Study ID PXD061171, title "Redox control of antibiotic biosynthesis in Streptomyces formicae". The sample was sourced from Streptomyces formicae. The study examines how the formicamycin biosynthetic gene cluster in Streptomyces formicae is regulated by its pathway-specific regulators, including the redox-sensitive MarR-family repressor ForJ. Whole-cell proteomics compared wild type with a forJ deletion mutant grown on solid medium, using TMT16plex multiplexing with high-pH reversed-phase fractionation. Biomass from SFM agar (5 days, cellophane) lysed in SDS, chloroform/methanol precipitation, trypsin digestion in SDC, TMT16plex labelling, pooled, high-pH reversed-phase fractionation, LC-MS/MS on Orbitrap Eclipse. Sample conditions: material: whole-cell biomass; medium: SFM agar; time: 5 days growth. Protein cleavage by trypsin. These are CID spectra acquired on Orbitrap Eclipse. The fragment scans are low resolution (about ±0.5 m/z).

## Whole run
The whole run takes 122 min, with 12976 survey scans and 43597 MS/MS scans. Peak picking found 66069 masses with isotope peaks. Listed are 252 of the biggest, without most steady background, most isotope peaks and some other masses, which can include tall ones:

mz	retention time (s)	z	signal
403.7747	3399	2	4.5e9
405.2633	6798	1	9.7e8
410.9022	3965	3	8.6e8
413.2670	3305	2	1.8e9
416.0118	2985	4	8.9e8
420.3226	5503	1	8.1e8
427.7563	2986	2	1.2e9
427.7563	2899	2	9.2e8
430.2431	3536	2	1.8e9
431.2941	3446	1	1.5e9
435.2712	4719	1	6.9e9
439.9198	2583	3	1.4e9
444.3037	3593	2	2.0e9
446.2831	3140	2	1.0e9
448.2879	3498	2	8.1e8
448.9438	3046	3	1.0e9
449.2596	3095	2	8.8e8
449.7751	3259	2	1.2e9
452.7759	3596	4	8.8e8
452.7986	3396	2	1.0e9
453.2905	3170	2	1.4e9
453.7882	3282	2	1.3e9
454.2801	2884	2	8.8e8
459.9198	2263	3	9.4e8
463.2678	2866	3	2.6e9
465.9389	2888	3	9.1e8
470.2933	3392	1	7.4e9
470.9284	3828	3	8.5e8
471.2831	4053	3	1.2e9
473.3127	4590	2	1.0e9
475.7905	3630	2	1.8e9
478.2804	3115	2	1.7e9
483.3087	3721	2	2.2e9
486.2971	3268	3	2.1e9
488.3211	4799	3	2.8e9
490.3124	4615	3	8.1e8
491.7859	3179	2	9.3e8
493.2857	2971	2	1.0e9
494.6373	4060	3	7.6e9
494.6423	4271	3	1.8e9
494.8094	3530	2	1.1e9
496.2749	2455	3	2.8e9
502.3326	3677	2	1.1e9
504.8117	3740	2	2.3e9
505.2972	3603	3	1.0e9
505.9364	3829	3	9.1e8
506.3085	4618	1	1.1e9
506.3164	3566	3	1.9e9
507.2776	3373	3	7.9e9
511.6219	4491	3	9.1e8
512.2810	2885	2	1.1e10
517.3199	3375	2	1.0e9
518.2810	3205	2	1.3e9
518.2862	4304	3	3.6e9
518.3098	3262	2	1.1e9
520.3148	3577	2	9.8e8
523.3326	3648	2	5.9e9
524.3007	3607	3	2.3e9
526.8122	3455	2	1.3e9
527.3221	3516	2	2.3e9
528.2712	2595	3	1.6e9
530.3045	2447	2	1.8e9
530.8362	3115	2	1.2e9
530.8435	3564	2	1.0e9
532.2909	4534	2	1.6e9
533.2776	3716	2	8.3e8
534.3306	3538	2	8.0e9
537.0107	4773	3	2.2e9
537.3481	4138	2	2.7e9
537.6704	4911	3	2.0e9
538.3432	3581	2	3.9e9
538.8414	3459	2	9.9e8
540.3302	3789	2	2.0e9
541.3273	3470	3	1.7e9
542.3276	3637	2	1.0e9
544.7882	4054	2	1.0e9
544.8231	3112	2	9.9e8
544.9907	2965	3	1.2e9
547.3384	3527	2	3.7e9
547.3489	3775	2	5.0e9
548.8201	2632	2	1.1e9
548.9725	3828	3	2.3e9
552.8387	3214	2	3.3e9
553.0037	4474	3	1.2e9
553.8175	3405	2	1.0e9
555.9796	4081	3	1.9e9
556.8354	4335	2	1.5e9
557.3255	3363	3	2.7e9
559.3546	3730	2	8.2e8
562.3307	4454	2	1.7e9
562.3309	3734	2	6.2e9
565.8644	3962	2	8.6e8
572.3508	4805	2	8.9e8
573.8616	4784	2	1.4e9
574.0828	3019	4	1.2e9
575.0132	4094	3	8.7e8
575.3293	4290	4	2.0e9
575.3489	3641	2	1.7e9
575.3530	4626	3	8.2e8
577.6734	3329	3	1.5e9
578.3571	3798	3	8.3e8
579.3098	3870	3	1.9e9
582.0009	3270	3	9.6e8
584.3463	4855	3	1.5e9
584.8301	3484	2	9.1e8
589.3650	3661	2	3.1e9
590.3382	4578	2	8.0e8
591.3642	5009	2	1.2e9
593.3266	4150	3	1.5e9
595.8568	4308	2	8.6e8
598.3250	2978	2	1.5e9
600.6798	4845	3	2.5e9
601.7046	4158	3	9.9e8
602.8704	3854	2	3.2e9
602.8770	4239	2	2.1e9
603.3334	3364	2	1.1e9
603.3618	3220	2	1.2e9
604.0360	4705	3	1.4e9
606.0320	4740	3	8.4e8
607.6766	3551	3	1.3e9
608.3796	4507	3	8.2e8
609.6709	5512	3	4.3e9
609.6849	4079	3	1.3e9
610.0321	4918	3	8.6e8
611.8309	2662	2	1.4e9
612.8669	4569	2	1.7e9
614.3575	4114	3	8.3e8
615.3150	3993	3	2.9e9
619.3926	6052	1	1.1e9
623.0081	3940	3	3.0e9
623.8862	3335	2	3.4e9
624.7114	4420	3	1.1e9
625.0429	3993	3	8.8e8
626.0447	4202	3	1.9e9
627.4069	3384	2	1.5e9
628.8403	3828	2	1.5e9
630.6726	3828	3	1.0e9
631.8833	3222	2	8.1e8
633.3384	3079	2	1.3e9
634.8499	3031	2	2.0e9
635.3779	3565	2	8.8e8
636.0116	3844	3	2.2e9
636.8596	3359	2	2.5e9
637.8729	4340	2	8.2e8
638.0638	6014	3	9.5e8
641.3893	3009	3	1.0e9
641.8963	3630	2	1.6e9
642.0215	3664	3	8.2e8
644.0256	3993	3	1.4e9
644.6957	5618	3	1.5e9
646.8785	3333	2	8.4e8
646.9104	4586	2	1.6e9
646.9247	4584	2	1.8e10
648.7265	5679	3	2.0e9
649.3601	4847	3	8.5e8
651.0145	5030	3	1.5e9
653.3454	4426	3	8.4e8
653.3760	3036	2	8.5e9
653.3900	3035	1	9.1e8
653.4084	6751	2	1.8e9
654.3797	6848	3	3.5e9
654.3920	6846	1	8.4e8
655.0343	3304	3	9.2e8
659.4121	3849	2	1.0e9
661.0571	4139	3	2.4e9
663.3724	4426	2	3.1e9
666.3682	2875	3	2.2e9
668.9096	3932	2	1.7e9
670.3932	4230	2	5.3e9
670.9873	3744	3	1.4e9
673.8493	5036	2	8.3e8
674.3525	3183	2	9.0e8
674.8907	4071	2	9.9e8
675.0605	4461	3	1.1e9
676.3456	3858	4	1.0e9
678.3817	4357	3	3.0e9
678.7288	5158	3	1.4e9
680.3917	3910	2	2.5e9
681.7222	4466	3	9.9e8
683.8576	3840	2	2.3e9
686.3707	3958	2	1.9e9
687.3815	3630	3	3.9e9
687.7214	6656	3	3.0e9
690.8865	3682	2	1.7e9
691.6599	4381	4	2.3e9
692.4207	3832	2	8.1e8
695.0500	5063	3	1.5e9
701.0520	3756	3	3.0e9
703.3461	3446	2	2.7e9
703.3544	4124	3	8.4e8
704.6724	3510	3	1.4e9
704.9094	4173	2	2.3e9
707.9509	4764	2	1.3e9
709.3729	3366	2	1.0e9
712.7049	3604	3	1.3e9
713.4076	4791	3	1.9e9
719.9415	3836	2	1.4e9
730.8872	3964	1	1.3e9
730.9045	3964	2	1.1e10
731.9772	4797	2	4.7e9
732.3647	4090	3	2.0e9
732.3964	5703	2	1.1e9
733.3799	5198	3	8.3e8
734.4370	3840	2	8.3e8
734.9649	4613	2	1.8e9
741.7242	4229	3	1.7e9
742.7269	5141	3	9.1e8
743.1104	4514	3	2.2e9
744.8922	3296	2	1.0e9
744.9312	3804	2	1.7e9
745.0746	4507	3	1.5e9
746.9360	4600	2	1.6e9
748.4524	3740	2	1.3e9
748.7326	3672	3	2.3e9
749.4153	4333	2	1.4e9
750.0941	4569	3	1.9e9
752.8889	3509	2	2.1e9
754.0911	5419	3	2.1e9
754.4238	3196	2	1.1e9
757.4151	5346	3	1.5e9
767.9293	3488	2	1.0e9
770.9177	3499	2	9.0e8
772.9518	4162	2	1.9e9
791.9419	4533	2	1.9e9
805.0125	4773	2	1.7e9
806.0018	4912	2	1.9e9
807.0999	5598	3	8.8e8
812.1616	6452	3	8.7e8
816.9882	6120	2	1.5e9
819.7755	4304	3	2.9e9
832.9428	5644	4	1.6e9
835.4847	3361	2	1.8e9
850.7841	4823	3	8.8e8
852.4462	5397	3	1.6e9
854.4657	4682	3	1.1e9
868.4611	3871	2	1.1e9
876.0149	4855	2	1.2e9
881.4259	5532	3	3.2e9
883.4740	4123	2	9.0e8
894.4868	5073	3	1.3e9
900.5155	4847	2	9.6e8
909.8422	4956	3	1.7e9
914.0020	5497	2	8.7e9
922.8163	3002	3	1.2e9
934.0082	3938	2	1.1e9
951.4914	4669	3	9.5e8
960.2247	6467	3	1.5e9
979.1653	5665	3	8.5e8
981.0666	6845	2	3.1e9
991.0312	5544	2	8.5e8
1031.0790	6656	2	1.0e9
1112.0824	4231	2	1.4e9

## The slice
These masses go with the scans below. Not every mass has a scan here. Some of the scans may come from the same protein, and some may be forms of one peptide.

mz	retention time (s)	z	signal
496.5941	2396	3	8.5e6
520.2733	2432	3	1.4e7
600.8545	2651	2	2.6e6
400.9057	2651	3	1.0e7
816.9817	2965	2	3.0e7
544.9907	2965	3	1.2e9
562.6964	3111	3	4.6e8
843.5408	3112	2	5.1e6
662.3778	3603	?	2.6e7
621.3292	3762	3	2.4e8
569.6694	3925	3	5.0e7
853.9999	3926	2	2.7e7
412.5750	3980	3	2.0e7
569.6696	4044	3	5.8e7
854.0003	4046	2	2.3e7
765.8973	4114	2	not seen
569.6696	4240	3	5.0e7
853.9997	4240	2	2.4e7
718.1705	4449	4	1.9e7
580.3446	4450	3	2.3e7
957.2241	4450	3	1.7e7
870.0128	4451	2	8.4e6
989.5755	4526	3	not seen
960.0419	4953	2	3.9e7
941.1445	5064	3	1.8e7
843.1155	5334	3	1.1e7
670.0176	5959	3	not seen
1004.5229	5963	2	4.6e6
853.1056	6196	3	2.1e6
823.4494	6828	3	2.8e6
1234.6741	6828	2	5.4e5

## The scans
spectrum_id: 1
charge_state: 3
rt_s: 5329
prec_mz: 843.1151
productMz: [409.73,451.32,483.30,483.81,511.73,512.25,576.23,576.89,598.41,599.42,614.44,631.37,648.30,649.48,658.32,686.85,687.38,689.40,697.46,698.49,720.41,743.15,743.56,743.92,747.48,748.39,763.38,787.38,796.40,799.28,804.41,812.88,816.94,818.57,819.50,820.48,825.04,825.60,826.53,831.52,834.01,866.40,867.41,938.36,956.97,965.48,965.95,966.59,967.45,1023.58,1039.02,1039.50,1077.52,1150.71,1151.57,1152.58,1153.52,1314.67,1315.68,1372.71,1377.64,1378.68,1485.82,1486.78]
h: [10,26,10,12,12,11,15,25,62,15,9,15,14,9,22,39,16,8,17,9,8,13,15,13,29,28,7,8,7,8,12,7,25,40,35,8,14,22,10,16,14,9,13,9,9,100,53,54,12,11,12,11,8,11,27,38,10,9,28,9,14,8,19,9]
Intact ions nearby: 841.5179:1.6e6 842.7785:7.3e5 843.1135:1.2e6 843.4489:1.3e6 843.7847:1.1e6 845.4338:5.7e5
Putative IDs:
1) (tmtpro)-AWESGELADNPDLQVFK(tmtpro)	0.90
Labelled peaks: 965.48 = b15^2, 598.41 = y2, 451.32 = y1, 825.60 = y4, 697.46 = y3, 599.42 = y2 M+1, 1377.64 = b10, 1039.02 = b16^2, 1150.71 = y7, 826.53 = y4 M+1, 698.49 = y3 M+1, 938.36 = y5, 1378.68 = b10 M+1, 1077.52 = b7, 689.40 = b10^2

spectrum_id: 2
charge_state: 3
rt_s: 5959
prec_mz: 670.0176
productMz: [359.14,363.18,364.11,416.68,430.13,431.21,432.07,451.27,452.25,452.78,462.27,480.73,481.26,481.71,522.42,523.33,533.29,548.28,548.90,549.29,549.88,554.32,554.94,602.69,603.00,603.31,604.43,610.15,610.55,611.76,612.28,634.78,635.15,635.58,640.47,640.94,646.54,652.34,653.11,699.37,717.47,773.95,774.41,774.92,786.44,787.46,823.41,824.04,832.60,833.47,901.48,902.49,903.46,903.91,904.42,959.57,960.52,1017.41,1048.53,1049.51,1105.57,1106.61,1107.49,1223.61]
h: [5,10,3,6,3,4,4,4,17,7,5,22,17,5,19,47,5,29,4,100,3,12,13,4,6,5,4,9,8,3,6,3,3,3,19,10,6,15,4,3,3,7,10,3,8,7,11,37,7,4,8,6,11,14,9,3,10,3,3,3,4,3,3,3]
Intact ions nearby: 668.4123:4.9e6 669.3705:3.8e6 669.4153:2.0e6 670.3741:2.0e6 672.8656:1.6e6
Putative IDs:
1) (tmtpro)-EVLADAGFDPNLVC(cam)LA	0.90
Labelled peaks: 452.25 = b6^2, 903.91 = b14^2, 554.32 = b8^2, 823.41 = b13^2, 960.52 = b7, 363.18 = y3, 786.44 = y7, 901.48 = y8, 773.95 = b12^2, 832.60 = b5, 646.54 = b3, 462.27 = y4, 533.29 = b2, 1105.57 = y10, 833.47 = b5 M+1, 717.47 = b4, 1048.53 = y9, 1106.61 = y10 M+1, 364.11 = y3 M+1

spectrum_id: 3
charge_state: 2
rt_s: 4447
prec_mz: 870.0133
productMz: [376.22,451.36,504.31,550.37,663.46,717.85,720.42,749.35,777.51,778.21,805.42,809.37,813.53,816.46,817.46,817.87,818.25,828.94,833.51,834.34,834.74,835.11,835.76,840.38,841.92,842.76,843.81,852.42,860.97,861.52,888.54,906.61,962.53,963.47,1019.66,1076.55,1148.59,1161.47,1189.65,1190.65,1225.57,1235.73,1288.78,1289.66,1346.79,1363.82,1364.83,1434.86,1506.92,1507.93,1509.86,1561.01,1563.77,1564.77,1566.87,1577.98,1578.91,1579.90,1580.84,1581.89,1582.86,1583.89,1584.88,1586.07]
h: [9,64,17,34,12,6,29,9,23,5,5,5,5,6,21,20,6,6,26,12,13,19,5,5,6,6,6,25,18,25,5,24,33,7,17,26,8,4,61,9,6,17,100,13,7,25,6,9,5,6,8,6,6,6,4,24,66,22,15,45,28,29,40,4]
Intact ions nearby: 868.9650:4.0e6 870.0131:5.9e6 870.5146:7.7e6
Putative IDs:
1) (tmtpro)-AQSEIENLVK(tmtpro)	0.99
Labelled peaks: 1288.78 = b9, 451.36 = y1, 1189.65 = b8, 550.37 = y2, 962.53 = b6, 720.42 = b4, 833.51 = b5, 1076.55 = b7, 1363.82 = y9, 906.61 = y5, 777.51 = y4, 860.97 = prec-18^2, 1235.73 = y8, 504.31 = b2, 1019.66 = y6, 1289.66 = b9 M+1, 834.34 = b5 M+1, 663.46 = y3, 376.22 = b1, 1190.65 = b8 M+1, 1148.59 = y7, 963.47 = b6 M+1, 1346.79 = y9-17, 816.46 = b5-17, 1364.83 = y9 M+1, 888.54 = y5-18, 805.42 = a5

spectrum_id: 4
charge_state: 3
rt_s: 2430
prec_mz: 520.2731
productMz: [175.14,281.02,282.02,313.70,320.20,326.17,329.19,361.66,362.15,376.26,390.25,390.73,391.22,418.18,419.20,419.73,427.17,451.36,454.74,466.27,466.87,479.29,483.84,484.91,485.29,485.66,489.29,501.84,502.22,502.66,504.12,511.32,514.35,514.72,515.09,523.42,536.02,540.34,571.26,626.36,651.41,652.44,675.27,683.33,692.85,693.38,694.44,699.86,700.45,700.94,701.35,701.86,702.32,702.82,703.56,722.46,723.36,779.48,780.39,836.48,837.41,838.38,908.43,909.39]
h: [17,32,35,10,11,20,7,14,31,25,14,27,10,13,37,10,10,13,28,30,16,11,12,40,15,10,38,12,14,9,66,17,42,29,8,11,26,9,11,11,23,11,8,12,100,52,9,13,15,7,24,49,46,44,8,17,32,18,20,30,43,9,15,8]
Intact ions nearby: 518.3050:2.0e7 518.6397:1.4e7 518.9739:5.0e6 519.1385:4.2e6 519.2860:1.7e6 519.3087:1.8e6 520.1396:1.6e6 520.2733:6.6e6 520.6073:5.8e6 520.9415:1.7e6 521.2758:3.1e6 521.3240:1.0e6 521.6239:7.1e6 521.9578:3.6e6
Putative IDs:
1) (tmtpro)-AFQAGGPHAQDR	0.99
Labelled peaks: 692.85 = b11^2, 837.41 = y8, 514.35 = prec-18^3, 489.29 = y4, 419.20 = y8^2 or b6^2, 723.36 = y6, 362.15 = y6^2, 836.48 = b6, 454.74 = y9^2, 390.73 = y7^2, 536.02 = b8^2, 376.26 = b1, 651.41 = b3, 780.39 = y7, 779.48 = b5, 175.14 = y1, 722.46 = b4, 908.43 = y9, 418.18 = y3, 626.36 = y5 or b10-18^2, 571.26 = b9^2, 652.44 = b3 M+1, 523.42 = b2, 313.70 = y5^2, 838.38 = y8 M+1, 909.39 = y9 M+1

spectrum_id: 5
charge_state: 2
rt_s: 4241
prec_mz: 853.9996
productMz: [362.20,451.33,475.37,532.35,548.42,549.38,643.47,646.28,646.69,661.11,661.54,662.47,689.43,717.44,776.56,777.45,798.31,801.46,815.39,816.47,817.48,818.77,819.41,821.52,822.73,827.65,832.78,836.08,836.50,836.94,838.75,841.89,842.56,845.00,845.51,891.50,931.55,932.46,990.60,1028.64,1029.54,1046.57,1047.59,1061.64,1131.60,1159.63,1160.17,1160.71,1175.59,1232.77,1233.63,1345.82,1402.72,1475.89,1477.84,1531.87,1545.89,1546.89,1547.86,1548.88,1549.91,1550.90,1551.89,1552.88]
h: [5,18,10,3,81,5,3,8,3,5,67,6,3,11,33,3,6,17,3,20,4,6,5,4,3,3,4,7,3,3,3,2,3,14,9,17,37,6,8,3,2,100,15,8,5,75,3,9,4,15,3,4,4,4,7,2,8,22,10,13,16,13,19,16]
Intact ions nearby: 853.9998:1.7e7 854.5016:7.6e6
Putative IDs:
1) (tmtpro)-GIGNAVN(deam)DLPK(tmtpro)	0.99
Labelled peaks: 1046.57 = b8, 548.42 = y2, 1159.63 = b9, 661.54 = y3, 931.55 = b7, 776.56 = y4, 816.47 = b6, 451.33 = y1, 891.50 = y5, 1232.77 = y9, 1047.59 = b8 M+1, 845.00 = prec-18^2, 717.44 = b5, 475.37 = b2, 990.60 = y6, 646.28 = b4, 1061.64 = y7, 932.46 = b7 M+1, 662.47 = y3 M+1, 549.38 = y2 M+1, 362.20 = b1, 817.48 = b6 M+1, 1175.59 = y8, 1345.82 = y10, 532.35 = b3, 643.47 = y3-18, 1028.64 = b8-18, 777.45 = y4 M+1, 1233.63 = y9 M+1, 689.43 = a5

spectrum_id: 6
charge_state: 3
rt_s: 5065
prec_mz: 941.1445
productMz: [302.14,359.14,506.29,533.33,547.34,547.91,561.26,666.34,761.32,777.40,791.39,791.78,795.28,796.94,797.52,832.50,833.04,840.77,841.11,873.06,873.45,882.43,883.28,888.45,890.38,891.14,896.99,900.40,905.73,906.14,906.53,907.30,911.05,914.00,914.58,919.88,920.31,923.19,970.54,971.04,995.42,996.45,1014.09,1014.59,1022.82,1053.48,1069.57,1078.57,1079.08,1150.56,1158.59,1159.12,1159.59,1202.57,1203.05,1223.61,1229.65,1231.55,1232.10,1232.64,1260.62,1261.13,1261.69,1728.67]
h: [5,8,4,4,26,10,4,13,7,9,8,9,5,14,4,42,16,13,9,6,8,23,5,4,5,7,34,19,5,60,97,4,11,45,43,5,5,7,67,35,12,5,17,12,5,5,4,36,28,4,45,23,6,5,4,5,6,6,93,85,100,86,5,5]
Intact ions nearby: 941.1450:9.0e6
Putative IDs:
1) (tmtpro)-LDGAK(tmtpro)PDSEAAYLSEC(cam)FGPVS	0.99
Labelled peaks: 1260.62 = b18^2, 1232.10 = b17^2, 970.54 = b13^2, 1158.59 = y10 or b16^2, 914.00 = b12^2, 832.50 = b11^2, 1078.57 = b15^2, 547.34 = b5^2, 882.43 = y8, 1014.09 = b14^2, 796.94 = b10^2, 666.34 = y6, 995.42 = y9, 777.40 = y7-18, 359.14 = y4, 1229.65 = y11, 1728.67 = y16, 302.14 = y3, 883.28 = y8 M+1, 1202.57 = y20^2, 795.28 = y7, 996.45 = y9 M+1, 533.33 = b2, 506.29 = y5, 1069.57 = b15-18^2

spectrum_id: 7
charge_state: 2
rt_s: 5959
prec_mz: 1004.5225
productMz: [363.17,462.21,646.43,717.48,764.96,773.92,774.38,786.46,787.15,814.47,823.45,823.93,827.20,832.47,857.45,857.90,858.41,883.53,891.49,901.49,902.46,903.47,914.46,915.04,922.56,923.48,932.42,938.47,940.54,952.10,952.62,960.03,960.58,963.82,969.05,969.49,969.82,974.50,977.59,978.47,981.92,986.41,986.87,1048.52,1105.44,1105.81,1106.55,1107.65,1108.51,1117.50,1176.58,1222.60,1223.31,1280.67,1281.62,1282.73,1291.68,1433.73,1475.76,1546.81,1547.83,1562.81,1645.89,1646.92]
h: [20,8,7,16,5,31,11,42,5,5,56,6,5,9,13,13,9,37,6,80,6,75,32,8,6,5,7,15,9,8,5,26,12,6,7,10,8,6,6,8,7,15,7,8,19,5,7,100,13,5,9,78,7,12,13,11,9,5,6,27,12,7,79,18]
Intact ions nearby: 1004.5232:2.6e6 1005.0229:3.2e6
The same neutral mass as scan 2, in a different charge state and at about the same time. The peaks in common include scan 2's b5, b7, y3, y4, y7, y8, y9 and y10.
Putative IDs:
1) (tmtpro)-EVLADAGFDPNLVC(cam)LA	0.99
Labelled peaks: 1107.65 = b8, 901.49 = y8, 1645.89 = b13, 1222.60 = b9, 903.47 = b6, 786.46 = y7, 1546.81 = b12, 363.17 = y3, 1105.44 = y10, 1646.92 = b13 M+1, 717.48 = b4, 1108.51 = b8 M+1, 1547.83 = b12 M+1, 960.58 = b7, 832.47 = b5, 1291.68 = y12, 1176.58 = y11, 462.21 = y4, 1048.52 = y9, 646.43 = b3, 932.42 = a7, 902.46 = y8 M+1, 1475.76 = y14, 814.47 = b5-18, 1433.73 = b11

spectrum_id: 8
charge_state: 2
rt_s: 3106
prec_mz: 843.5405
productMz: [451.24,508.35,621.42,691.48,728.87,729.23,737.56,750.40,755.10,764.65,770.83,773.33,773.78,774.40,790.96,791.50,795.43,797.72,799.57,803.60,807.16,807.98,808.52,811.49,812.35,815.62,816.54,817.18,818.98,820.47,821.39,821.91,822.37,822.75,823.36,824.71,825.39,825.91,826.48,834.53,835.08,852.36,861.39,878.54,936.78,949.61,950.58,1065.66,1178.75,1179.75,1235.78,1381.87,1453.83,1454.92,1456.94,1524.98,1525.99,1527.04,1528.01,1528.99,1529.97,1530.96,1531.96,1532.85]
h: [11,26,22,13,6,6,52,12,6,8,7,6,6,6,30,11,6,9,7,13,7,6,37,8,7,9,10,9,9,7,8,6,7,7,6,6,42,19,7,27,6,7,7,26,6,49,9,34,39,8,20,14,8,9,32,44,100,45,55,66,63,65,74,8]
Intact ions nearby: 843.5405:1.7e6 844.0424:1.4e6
Putative IDs:
1) (tmtpro)-K(tmtpro)AGAELGK(tmtpro)	0.99
Labelled peaks: 737.56 = b1, 949.61 = y7, 1178.75 = b6, 808.52 = b2, 1065.66 = b5, 834.53 = prec-18^2, 878.54 = y6, 508.35 = y2, 621.42 = y3, 1235.78 = b7, 803.60 = y5-18, 750.40 = y4, 791.50 = b2-17, 451.24 = y1, 950.58 = y7 M+1, 1179.75 = b6 M+1, 821.39 = y5, 936.78 = b4

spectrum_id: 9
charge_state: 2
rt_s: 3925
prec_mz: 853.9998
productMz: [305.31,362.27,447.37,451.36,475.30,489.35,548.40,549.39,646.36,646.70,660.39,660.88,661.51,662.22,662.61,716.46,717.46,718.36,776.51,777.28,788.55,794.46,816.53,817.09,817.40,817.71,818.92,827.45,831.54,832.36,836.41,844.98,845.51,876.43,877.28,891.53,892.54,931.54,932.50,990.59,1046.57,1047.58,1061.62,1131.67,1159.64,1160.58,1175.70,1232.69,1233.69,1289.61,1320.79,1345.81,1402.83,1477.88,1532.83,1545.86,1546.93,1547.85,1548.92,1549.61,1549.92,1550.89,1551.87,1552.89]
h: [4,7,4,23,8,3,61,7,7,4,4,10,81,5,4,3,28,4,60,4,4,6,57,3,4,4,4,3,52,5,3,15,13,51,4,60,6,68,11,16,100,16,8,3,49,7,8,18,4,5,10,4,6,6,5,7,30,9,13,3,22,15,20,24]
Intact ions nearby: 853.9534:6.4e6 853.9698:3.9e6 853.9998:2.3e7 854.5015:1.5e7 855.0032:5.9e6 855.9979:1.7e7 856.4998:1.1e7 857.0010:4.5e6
The same precursor as scan 5, but 5 min earlier. The peaks in common include that scan's y3, y4, y5, y6, y7, y8, y9 and y10.
Putative IDs:
1) (tmtpro)-GIGNAVN(deam)DLPK(tmtpro)	0.99
Labelled peaks: 1046.57 = b8, 661.51 = y3, 931.54 = b7, 548.40 = y2, 891.53 = y5, 776.51 = y4, 816.53 = b6, 1159.64 = b9, 717.46 = b5, 451.36 = y1, 1232.69 = y9, 1047.58 = b8 M+1, 990.59 = y6, 844.98 = prec-18^2, 932.50 = b7 M+1, 475.30 = b2, 1175.70 = y8, 1061.62 = y7, 549.39 = y2 M+1, 1160.58 = b9 M+1, 646.36 = b4, 362.27 = b1, 892.54 = y5 M+1, 1345.81 = y10, 788.55 = a6, 718.36 = b5 M+1, 1233.69 = y9 M+1, 447.37 = a2, 1131.67 = a9

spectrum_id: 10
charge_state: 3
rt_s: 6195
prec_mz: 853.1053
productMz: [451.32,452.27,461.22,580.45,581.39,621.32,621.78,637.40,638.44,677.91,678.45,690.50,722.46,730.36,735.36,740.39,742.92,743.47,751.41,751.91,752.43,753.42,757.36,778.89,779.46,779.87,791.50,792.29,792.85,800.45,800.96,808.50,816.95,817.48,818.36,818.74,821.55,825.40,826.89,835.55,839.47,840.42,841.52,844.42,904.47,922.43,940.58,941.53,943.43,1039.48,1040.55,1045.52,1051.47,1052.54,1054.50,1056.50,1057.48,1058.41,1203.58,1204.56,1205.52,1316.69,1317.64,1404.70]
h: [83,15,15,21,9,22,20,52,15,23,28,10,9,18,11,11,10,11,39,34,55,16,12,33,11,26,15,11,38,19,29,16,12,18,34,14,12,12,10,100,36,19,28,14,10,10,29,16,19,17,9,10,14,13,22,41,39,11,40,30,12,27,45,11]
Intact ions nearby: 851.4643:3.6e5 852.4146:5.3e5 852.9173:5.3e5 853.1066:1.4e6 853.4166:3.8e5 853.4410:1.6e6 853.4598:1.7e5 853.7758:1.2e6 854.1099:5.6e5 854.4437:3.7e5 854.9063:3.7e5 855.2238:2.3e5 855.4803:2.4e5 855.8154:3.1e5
Putative IDs:
1) INEIDGDWLFLSTLTSDGEK(tmtpro)	0.99
Labelled peaks: 451.32 = y1, 752.43 = y4, 637.40 = y3, 1056.50 = b9, 1203.58 = b10, 751.41 = y11^2, 839.47 = y5, 1204.56 = b10 M+1, 940.58 = y6, 1316.69 = b11, 677.91 = y10^2, 621.32 = y9^2, 580.45 = y2, 943.43 = b8, 800.45 = b14-18^2, 840.42 = y5 M+1, 1039.48 = b9-17, 941.53 = y6 M+1, 753.42 = y4 M+1, 638.44 = y3 M+1, 757.36 = b7, 735.36 = y4-17, 581.39 = y2 M+1, 1040.55 = b9-17 M+1

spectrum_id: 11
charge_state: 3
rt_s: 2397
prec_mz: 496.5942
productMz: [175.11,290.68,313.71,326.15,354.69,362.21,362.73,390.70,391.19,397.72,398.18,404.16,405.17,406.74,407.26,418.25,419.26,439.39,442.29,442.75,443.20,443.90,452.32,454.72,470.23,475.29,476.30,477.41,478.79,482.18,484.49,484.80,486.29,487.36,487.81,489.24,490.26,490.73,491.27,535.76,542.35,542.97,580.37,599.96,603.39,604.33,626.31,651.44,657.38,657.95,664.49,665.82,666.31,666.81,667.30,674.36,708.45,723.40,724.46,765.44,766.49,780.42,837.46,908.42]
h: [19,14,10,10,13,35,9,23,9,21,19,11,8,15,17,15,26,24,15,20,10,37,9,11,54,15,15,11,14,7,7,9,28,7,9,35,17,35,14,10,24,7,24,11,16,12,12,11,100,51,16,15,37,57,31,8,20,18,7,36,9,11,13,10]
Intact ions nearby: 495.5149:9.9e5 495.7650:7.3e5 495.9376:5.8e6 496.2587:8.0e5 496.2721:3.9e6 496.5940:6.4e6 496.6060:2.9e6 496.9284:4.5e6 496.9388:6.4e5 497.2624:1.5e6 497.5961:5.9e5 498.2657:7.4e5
Against scan 4, this peptide measures about 71.04 Da lighter. The peaks in common include that scan's y5^2, y6, y6^2, y7, y7^2, y8, y9 and y9^2. Shifted by that mass: that scan's b2 to 452.32 (b1 here), b3 to 580.37 (b2 here), b4 to 651.44 (b3 here), b5 to 708.45 (b4 here), b6 to 765.44 (b5 here).
Putative IDs:
1) (tmtpro)-FQAGGPHAQDR	0.99
Labelled peaks: 657.38 = b10^2, 765.44 = b5, 362.21 = y6^2, 489.24 = y4, 490.73 = prec-18^3, 419.26 = y8^2, 580.37 = b2, 390.70 = y7^2, 708.45 = b4, 175.11 = y1, 723.40 = y6, 418.25 = y3, 837.46 = y8, 626.31 = y5, 599.96 = b9^2, 780.42 = y7, 454.72 = y9^2, 651.44 = b3, 535.76 = b8^2, 908.42 = y9, 313.71 = y5^2, 766.49 = b5 M+1, 452.32 = b1, 724.46 = y6 M+1

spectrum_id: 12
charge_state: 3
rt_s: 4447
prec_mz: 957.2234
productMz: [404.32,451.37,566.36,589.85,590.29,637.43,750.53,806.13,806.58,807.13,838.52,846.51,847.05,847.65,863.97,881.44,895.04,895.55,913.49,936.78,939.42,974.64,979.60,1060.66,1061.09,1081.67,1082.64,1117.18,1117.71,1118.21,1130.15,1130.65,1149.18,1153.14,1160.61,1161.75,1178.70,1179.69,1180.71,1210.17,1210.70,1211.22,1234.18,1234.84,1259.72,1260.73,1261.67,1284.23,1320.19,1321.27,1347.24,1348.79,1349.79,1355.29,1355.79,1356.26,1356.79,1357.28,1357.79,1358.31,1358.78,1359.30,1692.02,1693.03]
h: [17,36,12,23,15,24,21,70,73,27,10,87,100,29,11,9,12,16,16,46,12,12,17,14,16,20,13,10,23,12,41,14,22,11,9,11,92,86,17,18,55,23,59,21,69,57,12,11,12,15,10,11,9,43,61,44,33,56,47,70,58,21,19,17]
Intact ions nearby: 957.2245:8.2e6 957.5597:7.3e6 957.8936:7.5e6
Putative IDs:
1) (tmtpro)-VGITNGQGLDK(tmtpro)PPAYLADK(tmtpro)	0.99
Labelled peaks: 1178.70 = y8, 846.51 = b6 or b11^2, 1179.69 = y8 M+1, 806.13 = y9^2, 1259.72 = b10, 1234.18 = y18^2, 1260.73 = b10 M+1, 451.37 = y1, 637.43 = y3, 589.85 = y8^2, 750.53 = y4, 1081.67 = y7, 1692.02 = b11, 1210.17 = b18^2, 404.32 = b1, 1693.03 = b11 M+1, 913.49 = y5, 1061.09 = b15^2, 1082.64 = y7 M+1, 974.64 = b7, 895.04 = b12^2, 566.36 = y2, 863.97 = y10^2, 1161.75 = y8-17, 1153.14 = b17^2, 1117.18 = b16^2, 1160.61 = y8-18

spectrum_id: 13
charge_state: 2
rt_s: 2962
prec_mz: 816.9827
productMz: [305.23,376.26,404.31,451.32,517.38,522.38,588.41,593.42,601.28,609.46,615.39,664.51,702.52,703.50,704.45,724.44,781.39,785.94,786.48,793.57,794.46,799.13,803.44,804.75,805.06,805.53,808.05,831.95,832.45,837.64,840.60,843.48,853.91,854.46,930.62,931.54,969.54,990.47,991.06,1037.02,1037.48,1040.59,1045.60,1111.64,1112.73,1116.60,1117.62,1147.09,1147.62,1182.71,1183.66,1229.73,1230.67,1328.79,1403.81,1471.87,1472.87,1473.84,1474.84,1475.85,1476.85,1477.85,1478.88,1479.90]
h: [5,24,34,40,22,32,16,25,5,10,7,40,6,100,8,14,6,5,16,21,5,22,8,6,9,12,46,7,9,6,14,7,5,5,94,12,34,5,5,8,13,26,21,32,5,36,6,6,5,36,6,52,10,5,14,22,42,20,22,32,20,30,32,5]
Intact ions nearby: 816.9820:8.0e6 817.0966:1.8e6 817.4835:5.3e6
Putative IDs:
1) (tmtpro)-VIADHEAAAK(tmtpro)	0.99
Labelled peaks: 703.50 = b4, 930.62 = y6, 1229.73 = y9, 808.05 = prec-18^2, 664.51 = y4, 451.32 = y1, 1182.71 = b9, 1116.60 = y8, 404.31 = b1, 969.54 = b6, 1111.64 = b8, 522.38 = y2, 1040.59 = b7, 593.42 = y3, 376.26 = a1, 517.38 = b2, 1045.60 = y7, 793.57 = y5, 588.41 = b3, 840.60 = b5, 931.54 = y6 M+1, 1230.67 = y9 M+1, 704.45 = b4 M+1, 615.39 = y9^2, 1183.66 = b9 M+1, 1117.62 = y8 M+1, 794.46 = y5 M+1, 1112.73 = b8 M+1

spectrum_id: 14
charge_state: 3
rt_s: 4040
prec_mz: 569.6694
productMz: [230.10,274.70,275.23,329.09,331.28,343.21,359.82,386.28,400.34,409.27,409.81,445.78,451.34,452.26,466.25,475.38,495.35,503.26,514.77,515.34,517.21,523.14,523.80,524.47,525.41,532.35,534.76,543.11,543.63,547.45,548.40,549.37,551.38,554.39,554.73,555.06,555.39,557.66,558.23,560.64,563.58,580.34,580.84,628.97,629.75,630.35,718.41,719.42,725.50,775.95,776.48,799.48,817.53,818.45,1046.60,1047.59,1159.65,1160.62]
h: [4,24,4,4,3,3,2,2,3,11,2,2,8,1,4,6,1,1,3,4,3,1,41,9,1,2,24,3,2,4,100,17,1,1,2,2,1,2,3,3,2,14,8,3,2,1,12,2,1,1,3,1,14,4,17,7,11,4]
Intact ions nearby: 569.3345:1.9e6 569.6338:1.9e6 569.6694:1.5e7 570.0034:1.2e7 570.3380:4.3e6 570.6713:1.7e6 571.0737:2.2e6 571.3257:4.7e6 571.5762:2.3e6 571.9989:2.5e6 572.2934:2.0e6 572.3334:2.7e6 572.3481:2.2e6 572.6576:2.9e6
Same neutral mass as scan 9, at another charge, but 2 min later. A modification may sit on another residue here, which would move the fragments between the two sites. The peaks in common include that scan's b2, b8, b9, y1, y2 and y4.
Putative IDs:
1) (tmtpro)-GIGN(deam)AVNDLPK(tmtpro)	0.98
Labelled peaks: 548.40 = y2, 523.80 = b8^2, 274.70 = y2^2, 549.37 = y2 M+1, 1046.60 = b8, 817.53 = b6, 580.34 = b9^2, 718.41 = b5, 1159.65 = b9, 409.27 = b6^2, 451.34 = y1, 1047.59 = b8 M+1, 475.38 = b2, 818.45 = b6 M+1, 1160.62 = b9 M+1, 466.25 = b7^2, 628.97 = b10^2, 514.77 = b8-18^2, 400.34 = b6-18^2, 331.28 = y3^2, 776.48 = y4, 445.78 = y5^2, 719.42 = b5 M+1, 532.35 = b3, 452.26 = y1 M+1

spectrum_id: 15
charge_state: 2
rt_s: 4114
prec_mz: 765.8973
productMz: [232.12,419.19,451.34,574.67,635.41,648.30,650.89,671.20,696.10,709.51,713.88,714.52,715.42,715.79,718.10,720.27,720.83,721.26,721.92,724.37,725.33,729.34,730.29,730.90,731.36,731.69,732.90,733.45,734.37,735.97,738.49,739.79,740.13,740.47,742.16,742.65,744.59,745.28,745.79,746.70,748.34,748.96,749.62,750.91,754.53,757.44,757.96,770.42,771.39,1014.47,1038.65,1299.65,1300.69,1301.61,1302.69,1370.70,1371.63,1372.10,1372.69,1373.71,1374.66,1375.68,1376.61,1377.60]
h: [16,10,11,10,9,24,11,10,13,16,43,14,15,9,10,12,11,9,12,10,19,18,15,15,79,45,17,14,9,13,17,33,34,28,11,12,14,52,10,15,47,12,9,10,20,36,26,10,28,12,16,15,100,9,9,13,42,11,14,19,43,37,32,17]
Putative IDs: no confident match

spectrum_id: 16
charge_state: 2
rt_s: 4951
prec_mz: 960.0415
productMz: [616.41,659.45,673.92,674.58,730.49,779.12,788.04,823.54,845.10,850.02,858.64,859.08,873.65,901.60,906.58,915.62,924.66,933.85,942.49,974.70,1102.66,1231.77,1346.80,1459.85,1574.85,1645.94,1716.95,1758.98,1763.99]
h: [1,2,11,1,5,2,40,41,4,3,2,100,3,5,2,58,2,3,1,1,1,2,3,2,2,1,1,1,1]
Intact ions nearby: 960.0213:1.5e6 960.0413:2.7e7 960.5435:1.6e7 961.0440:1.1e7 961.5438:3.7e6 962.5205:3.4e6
Putative IDs:
1) (tmtpro)-RVVTLTQEDLDAALA	0.99
Labelled peaks: 859.08 = b13^2, 915.62 = b14^2, 823.54 = b12^2, 788.04 = b11^2, 673.92 = b9^2, 730.49 = b10^2, 1346.80 = b9, 850.02 = b13-18^2, 873.65 = b5, 1459.85 = b10, 1231.77 = b8, 659.45 = b3, 906.58 = b14-18^2, 1574.85 = b11, 1102.66 = b7, 974.70 = b6, 1716.95 = b13, 1645.94 = b12

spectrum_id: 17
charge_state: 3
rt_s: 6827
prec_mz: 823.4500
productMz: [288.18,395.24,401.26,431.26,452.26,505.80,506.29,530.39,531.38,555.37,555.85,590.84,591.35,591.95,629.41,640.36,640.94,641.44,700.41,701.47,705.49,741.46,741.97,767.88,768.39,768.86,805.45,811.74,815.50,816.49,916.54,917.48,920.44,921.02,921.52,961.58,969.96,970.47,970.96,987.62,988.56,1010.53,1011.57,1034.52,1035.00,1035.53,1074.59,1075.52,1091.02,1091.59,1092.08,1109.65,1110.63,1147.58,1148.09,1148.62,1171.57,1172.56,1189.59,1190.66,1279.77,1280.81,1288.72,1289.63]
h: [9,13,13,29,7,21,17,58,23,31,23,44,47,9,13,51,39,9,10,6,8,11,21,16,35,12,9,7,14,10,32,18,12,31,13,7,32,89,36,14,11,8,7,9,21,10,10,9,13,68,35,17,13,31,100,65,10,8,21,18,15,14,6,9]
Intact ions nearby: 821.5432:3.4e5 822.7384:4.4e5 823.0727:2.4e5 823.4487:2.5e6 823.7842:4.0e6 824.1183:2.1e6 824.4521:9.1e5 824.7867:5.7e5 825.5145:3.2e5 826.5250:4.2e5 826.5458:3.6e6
Putative IDs:
1) (tmtpro)-FGPVSFAVAVDSATDAVELLR	0.99
Labelled peaks: 1148.09 = b20^2, 970.47 = b17^2, 530.39 = y4, 640.36 = b10^2, 916.54 = y8, 531.38 = y4 M+1, 1189.59 = y11, 1035.00 = b18^2, 917.48 = y8 M+1, 1190.66 = y11 M+1, 1109.65 = b8, 1279.77 = b10, 1280.81 = b10 M+1, 987.62 = y9, 815.50 = y7, 1091.02 = b19^2, 629.41 = y5, 921.52 = b6-18, 401.26 = y3, 1110.63 = b8 M+1, 920.44 = b16^2, 741.46 = b12^2, 1074.59 = y10, 700.41 = y6, 288.18 = y2, 1010.53 = b7, 705.49 = b4, 452.26 = b1, 1288.72 = y12

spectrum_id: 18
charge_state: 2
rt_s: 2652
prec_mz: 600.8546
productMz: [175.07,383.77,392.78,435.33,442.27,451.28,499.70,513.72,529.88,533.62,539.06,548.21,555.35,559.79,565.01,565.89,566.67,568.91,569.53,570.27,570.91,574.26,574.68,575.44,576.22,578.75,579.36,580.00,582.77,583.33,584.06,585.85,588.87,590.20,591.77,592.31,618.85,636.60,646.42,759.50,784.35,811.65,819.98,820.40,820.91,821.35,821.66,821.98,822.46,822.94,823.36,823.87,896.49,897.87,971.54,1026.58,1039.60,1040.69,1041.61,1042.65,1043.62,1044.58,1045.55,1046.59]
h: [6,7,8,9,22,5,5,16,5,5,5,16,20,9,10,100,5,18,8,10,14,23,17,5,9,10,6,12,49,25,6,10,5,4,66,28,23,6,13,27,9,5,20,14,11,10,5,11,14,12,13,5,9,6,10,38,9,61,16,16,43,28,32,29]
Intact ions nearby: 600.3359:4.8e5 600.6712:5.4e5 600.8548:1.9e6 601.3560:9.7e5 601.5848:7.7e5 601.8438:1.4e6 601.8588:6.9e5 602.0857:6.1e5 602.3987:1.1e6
Putative IDs:
1) (tmtpro)-HLGTAIER	0.99
Labelled peaks: 591.77 = prec-18^2, 1026.58 = b7, 759.50 = y7, 442.27 = b1, 555.35 = b2, 646.42 = y6, 784.35 = b5, 175.07 = y1

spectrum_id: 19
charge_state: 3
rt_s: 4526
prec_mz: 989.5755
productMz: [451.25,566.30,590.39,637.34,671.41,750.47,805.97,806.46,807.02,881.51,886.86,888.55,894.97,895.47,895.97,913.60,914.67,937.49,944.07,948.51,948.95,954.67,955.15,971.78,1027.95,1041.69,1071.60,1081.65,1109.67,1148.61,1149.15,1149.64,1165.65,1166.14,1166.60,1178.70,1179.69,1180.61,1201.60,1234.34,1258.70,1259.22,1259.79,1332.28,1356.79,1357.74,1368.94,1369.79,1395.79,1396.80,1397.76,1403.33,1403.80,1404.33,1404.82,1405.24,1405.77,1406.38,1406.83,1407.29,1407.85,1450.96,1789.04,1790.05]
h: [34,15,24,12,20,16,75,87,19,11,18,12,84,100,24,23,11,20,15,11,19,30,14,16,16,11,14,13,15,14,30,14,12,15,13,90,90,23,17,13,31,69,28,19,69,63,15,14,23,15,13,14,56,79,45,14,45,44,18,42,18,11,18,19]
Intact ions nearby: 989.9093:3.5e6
Relative to scan 12, the neutral mass is about 97.06 Da heavier. The peaks in common include scan 12's y1, y2, y3, y4, y5, y7, y8 and y9^2. Shifted by that mass, divided by the ion's charge: that scan's b7 to 1071.60 (b8 here), b10 to 1356.79 (b11 here), b11 to 1789.04 (b12 here), b16^2 to 1166.14 (b17^2 here), b17^2 to 1201.60 (b18^2 here).
Putative IDs:
1) (tmtpro)-PVGITNGQGLDK(tmtpro)PPAYLADK(tmtpro)	0.99
Labelled peaks: 895.47 = b12^2, 1178.70 = y8, 805.97 = y9^2, 1356.79 = b11, 1357.74 = b11 M+1, 451.25 = y1, 1258.70 = b19^2, 913.60 = y5, 671.41 = b4, 948.95 = y12^2, 1790.05 = b12 M+1, 1789.04 = b12, 1201.60 = b18^2, 750.47 = y4, 1027.95 = b15^2, 566.30 = y2, 1166.14 = b17^2, 1071.60 = b8, 1148.61 = y16^2, 1081.65 = y7, 637.34 = y3, 914.67 = y5 M+1

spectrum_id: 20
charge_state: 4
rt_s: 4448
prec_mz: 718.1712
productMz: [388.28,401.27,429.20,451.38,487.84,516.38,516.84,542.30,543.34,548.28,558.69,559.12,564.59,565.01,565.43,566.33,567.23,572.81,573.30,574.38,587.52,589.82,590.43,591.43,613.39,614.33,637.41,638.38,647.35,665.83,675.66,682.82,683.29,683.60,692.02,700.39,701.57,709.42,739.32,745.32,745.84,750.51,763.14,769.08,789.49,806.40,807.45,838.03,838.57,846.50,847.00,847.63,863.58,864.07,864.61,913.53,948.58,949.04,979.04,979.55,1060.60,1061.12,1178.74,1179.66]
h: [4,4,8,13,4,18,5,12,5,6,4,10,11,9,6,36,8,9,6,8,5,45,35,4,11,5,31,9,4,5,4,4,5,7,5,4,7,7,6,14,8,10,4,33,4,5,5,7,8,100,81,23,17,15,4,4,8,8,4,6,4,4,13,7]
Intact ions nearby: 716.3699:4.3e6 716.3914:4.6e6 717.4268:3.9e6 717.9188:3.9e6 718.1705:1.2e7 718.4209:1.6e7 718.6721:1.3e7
Same neutral mass as scan 12, in a different charge state and at about the same time. Shared peaks include scan 12's y1, y2, y3, y4, y5, y8, y8^2 and y10^2.
Putative IDs:
1) (tmtpro)-VGITNGQGLDK(tmtpro)PPAYLADK(tmtpro)	0.99
Labelled peaks: 846.50 = b6 or b11^2, 589.82 = y8^2, 566.33 = y2, 637.41 = y3, 516.38 = b8^2, 863.58 = y10^2, 1178.74 = y8, 451.38 = y1, 750.51 = y4, 638.38 = y3 M+1, 572.81 = b9^2, 574.38 = b3, 567.23 = y2 M+1, 948.58 = y12^2, 1179.66 = y8 M+1, 1060.60 = b15^2, 789.49 = b5, 913.53 = y5

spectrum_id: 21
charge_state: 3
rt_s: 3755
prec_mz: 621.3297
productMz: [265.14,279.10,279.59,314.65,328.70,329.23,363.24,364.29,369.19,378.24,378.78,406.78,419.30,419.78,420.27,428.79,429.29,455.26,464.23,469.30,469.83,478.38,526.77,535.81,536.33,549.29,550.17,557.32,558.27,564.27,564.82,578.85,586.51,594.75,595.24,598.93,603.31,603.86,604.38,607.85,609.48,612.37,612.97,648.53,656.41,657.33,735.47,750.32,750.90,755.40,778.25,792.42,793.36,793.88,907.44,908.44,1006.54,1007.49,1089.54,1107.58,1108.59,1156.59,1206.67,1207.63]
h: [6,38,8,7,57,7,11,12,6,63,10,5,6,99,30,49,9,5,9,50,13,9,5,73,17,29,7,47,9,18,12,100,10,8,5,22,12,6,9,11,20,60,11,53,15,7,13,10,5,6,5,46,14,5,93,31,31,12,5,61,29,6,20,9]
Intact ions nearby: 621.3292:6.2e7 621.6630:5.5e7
Putative IDs:
1) (tmtpro)-N(deam)HVVTVDGSVWSTR	0.95
Labelled peaks: 907.44 = y8, 535.81 = b7^2, 378.24 = b4^2, 1107.58 = y10, 328.70 = b3^2, 648.53 = y5 or b10-18^2, 428.79 = b5^2, 557.32 = b2, 792.42 = y7, 279.10 = b2^2, 908.44 = y8 M+1, 1006.54 = y9, 420.27 = b1, 549.29 = y4, 1108.59 = y10 M+1, 598.93 = b9-18^2, 1206.67 = y11, 564.27 = b8^2, 656.41 = b3, 793.36 = y7 M+1, 735.47 = y6, 1007.49 = y9 M+1, 607.85 = b9^2, 363.24 = y3, 750.32 = b11^2, 478.38 = b6^2, 1207.63 = y11 M+1, 558.27 = b2 M+1, 594.75 = y11-18^2, 550.17 = y4 M+1, 603.86 = y11^2, 755.40 = b4, 1089.54 = y10-18, 793.88 = b12^2, 526.77 = b7-18^2

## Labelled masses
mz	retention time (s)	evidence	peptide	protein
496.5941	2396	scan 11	(tmtpro)-FQAGGPHAQDR	Aldehyde dehydrogenase, PaaZ (A0A291QCD0)
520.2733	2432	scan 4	(tmtpro)-AFQAGGPHAQDR	Aldehyde dehydrogenase, PaaZ (A0A291QCD0)
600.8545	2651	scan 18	(tmtpro)-HLGTAIER	DNA/RNA helicase of DEAD/DEAH box family (A0A291Q900)
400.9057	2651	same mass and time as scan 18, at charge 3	(tmtpro)-HLGTAIER	DNA/RNA helicase of DEAD/DEAH box family (A0A291Q900)
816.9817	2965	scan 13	(tmtpro)-VIADHEAAAK(tmtpro)	Iron(III) dicitrate transport system, periplasmic iron-binding protein FecB (A0A291Q9R6)
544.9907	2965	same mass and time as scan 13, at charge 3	(tmtpro)-VIADHEAAAK(tmtpro)	Iron(III) dicitrate transport system, periplasmic iron-binding protein FecB (A0A291Q9R6)
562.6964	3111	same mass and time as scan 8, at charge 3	(tmtpro)-K(tmtpro)AGAELGK(tmtpro)	Iron(III) dicitrate transport system, periplasmic iron-binding protein FecB (A0A291Q9R6)
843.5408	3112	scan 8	(tmtpro)-K(tmtpro)AGAELGK(tmtpro)	Iron(III) dicitrate transport system, periplasmic iron-binding protein FecB (A0A291Q9R6)
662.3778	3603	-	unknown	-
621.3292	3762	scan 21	(tmtpro)-N(deam)HVVTVDGSVWSTR	Iron(III) dicitrate transport system, periplasmic iron-binding protein FecB (A0A291Q9R6)
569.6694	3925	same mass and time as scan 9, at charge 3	(tmtpro)-GIGNAVN(deam)DLPK(tmtpro)	Iron(III) dicitrate transport system, periplasmic iron-binding protein FecB (A0A291Q9R6)
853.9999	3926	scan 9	(tmtpro)-GIGNAVN(deam)DLPK(tmtpro)	Iron(III) dicitrate transport system, periplasmic iron-binding protein FecB (A0A291Q9R6)
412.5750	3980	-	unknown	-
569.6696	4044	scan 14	(tmtpro)-GIGN(deam)AVNDLPK(tmtpro)	Iron(III) dicitrate transport system, periplasmic iron-binding protein FecB (A0A291Q9R6)
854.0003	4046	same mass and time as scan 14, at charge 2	(tmtpro)-GIGN(deam)AVNDLPK(tmtpro)	Iron(III) dicitrate transport system, periplasmic iron-binding protein FecB (A0A291Q9R6)
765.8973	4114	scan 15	unknown	-
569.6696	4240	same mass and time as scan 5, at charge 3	(tmtpro)-GIGNAVN(deam)DLPK(tmtpro)	Iron(III) dicitrate transport system, periplasmic iron-binding protein FecB (A0A291Q9R6)
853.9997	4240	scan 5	(tmtpro)-GIGNAVN(deam)DLPK(tmtpro)	Iron(III) dicitrate transport system, periplasmic iron-binding protein FecB (A0A291Q9R6)
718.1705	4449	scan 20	(tmtpro)-VGITNGQGLDK(tmtpro)PPAYLADK(tmtpro)	Iron(III) dicitrate transport system, periplasmic iron-binding protein FecB (A0A291Q9R6)
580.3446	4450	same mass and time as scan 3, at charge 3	(tmtpro)-AQSEIENLVK(tmtpro)	N-Acetyl-D-glucosamine ABC transport system, sugar-binding protein (A0A291QFC3)
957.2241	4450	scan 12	(tmtpro)-VGITNGQGLDK(tmtpro)PPAYLADK(tmtpro)	Iron(III) dicitrate transport system, periplasmic iron-binding protein FecB (A0A291Q9R6)
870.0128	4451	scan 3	(tmtpro)-AQSEIENLVK(tmtpro)	N-Acetyl-D-glucosamine ABC transport system, sugar-binding protein (A0A291QFC3)
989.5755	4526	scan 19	(tmtpro)-PVGITNGQGLDK(tmtpro)PPAYLADK(tmtpro)	Iron(III) dicitrate transport system, periplasmic iron-binding protein FecB (A0A291Q9R6)
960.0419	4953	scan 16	(tmtpro)-RVVTLTQEDLDAALA	Iron(III) dicitrate transport system, periplasmic iron-binding protein FecB (A0A291Q9R6)
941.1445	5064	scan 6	(tmtpro)-LDGAK(tmtpro)PDSEAAYLSEC(cam)FGPVS	Aldehyde dehydrogenase, PaaZ (A0A291QCD0)
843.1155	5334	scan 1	(tmtpro)-AWESGELADNPDLQVFK(tmtpro)	N-Acetyl-D-glucosamine ABC transport system, sugar-binding protein (A0A291QFC3)
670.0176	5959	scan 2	(tmtpro)-EVLADAGFDPNLVC(cam)LA	Aldehyde dehydrogenase, PaaZ (A0A291QCD0)
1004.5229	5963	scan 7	(tmtpro)-EVLADAGFDPNLVC(cam)LA	Aldehyde dehydrogenase, PaaZ (A0A291QCD0)
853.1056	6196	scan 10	INEIDGDWLFLSTLTSDGEK(tmtpro)	Iron(III) dicitrate transport system, periplasmic iron-binding protein FecB (A0A291Q9R6)
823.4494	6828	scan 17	(tmtpro)-FGPVSFAVAVDSATDAVELLR	Aldehyde dehydrogenase, PaaZ (A0A291QCD0)
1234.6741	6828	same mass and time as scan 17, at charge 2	(tmtpro)-FGPVSFAVAVDSATDAVELLR	Aldehyde dehydrogenase, PaaZ (A0A291QCD0)

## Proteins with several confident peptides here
- Scans 1 and 3: 2 peptides of N-Acetyl-D-glucosamine ABC transport system, sugar-binding protein (KY5_5199c, A0A291QFC3). These scans cover residues 346-362 and 405-414 of its 414 residues.
- Scans 2, 4, 6, 7, 11 and 17: 5 peptides of Aldehyde dehydrogenase, PaaZ (KY5_4116c, A0A291QCD0). These scans cover residues 150-161, 254-269 and 441-477 of its 563 residues.
- Scans 5, 8, 9, 10, 12, 13, 14, 16, 19, 20 and 21: 8 peptides of Iron(III) dicitrate transport system, periplasmic iron-binding protein FecB (KY5_3421, A0A291Q9R6). These scans cover residues 72-86, 91-110, 173-183, 187-204, 260-279 and 299-312 of its 331 residues.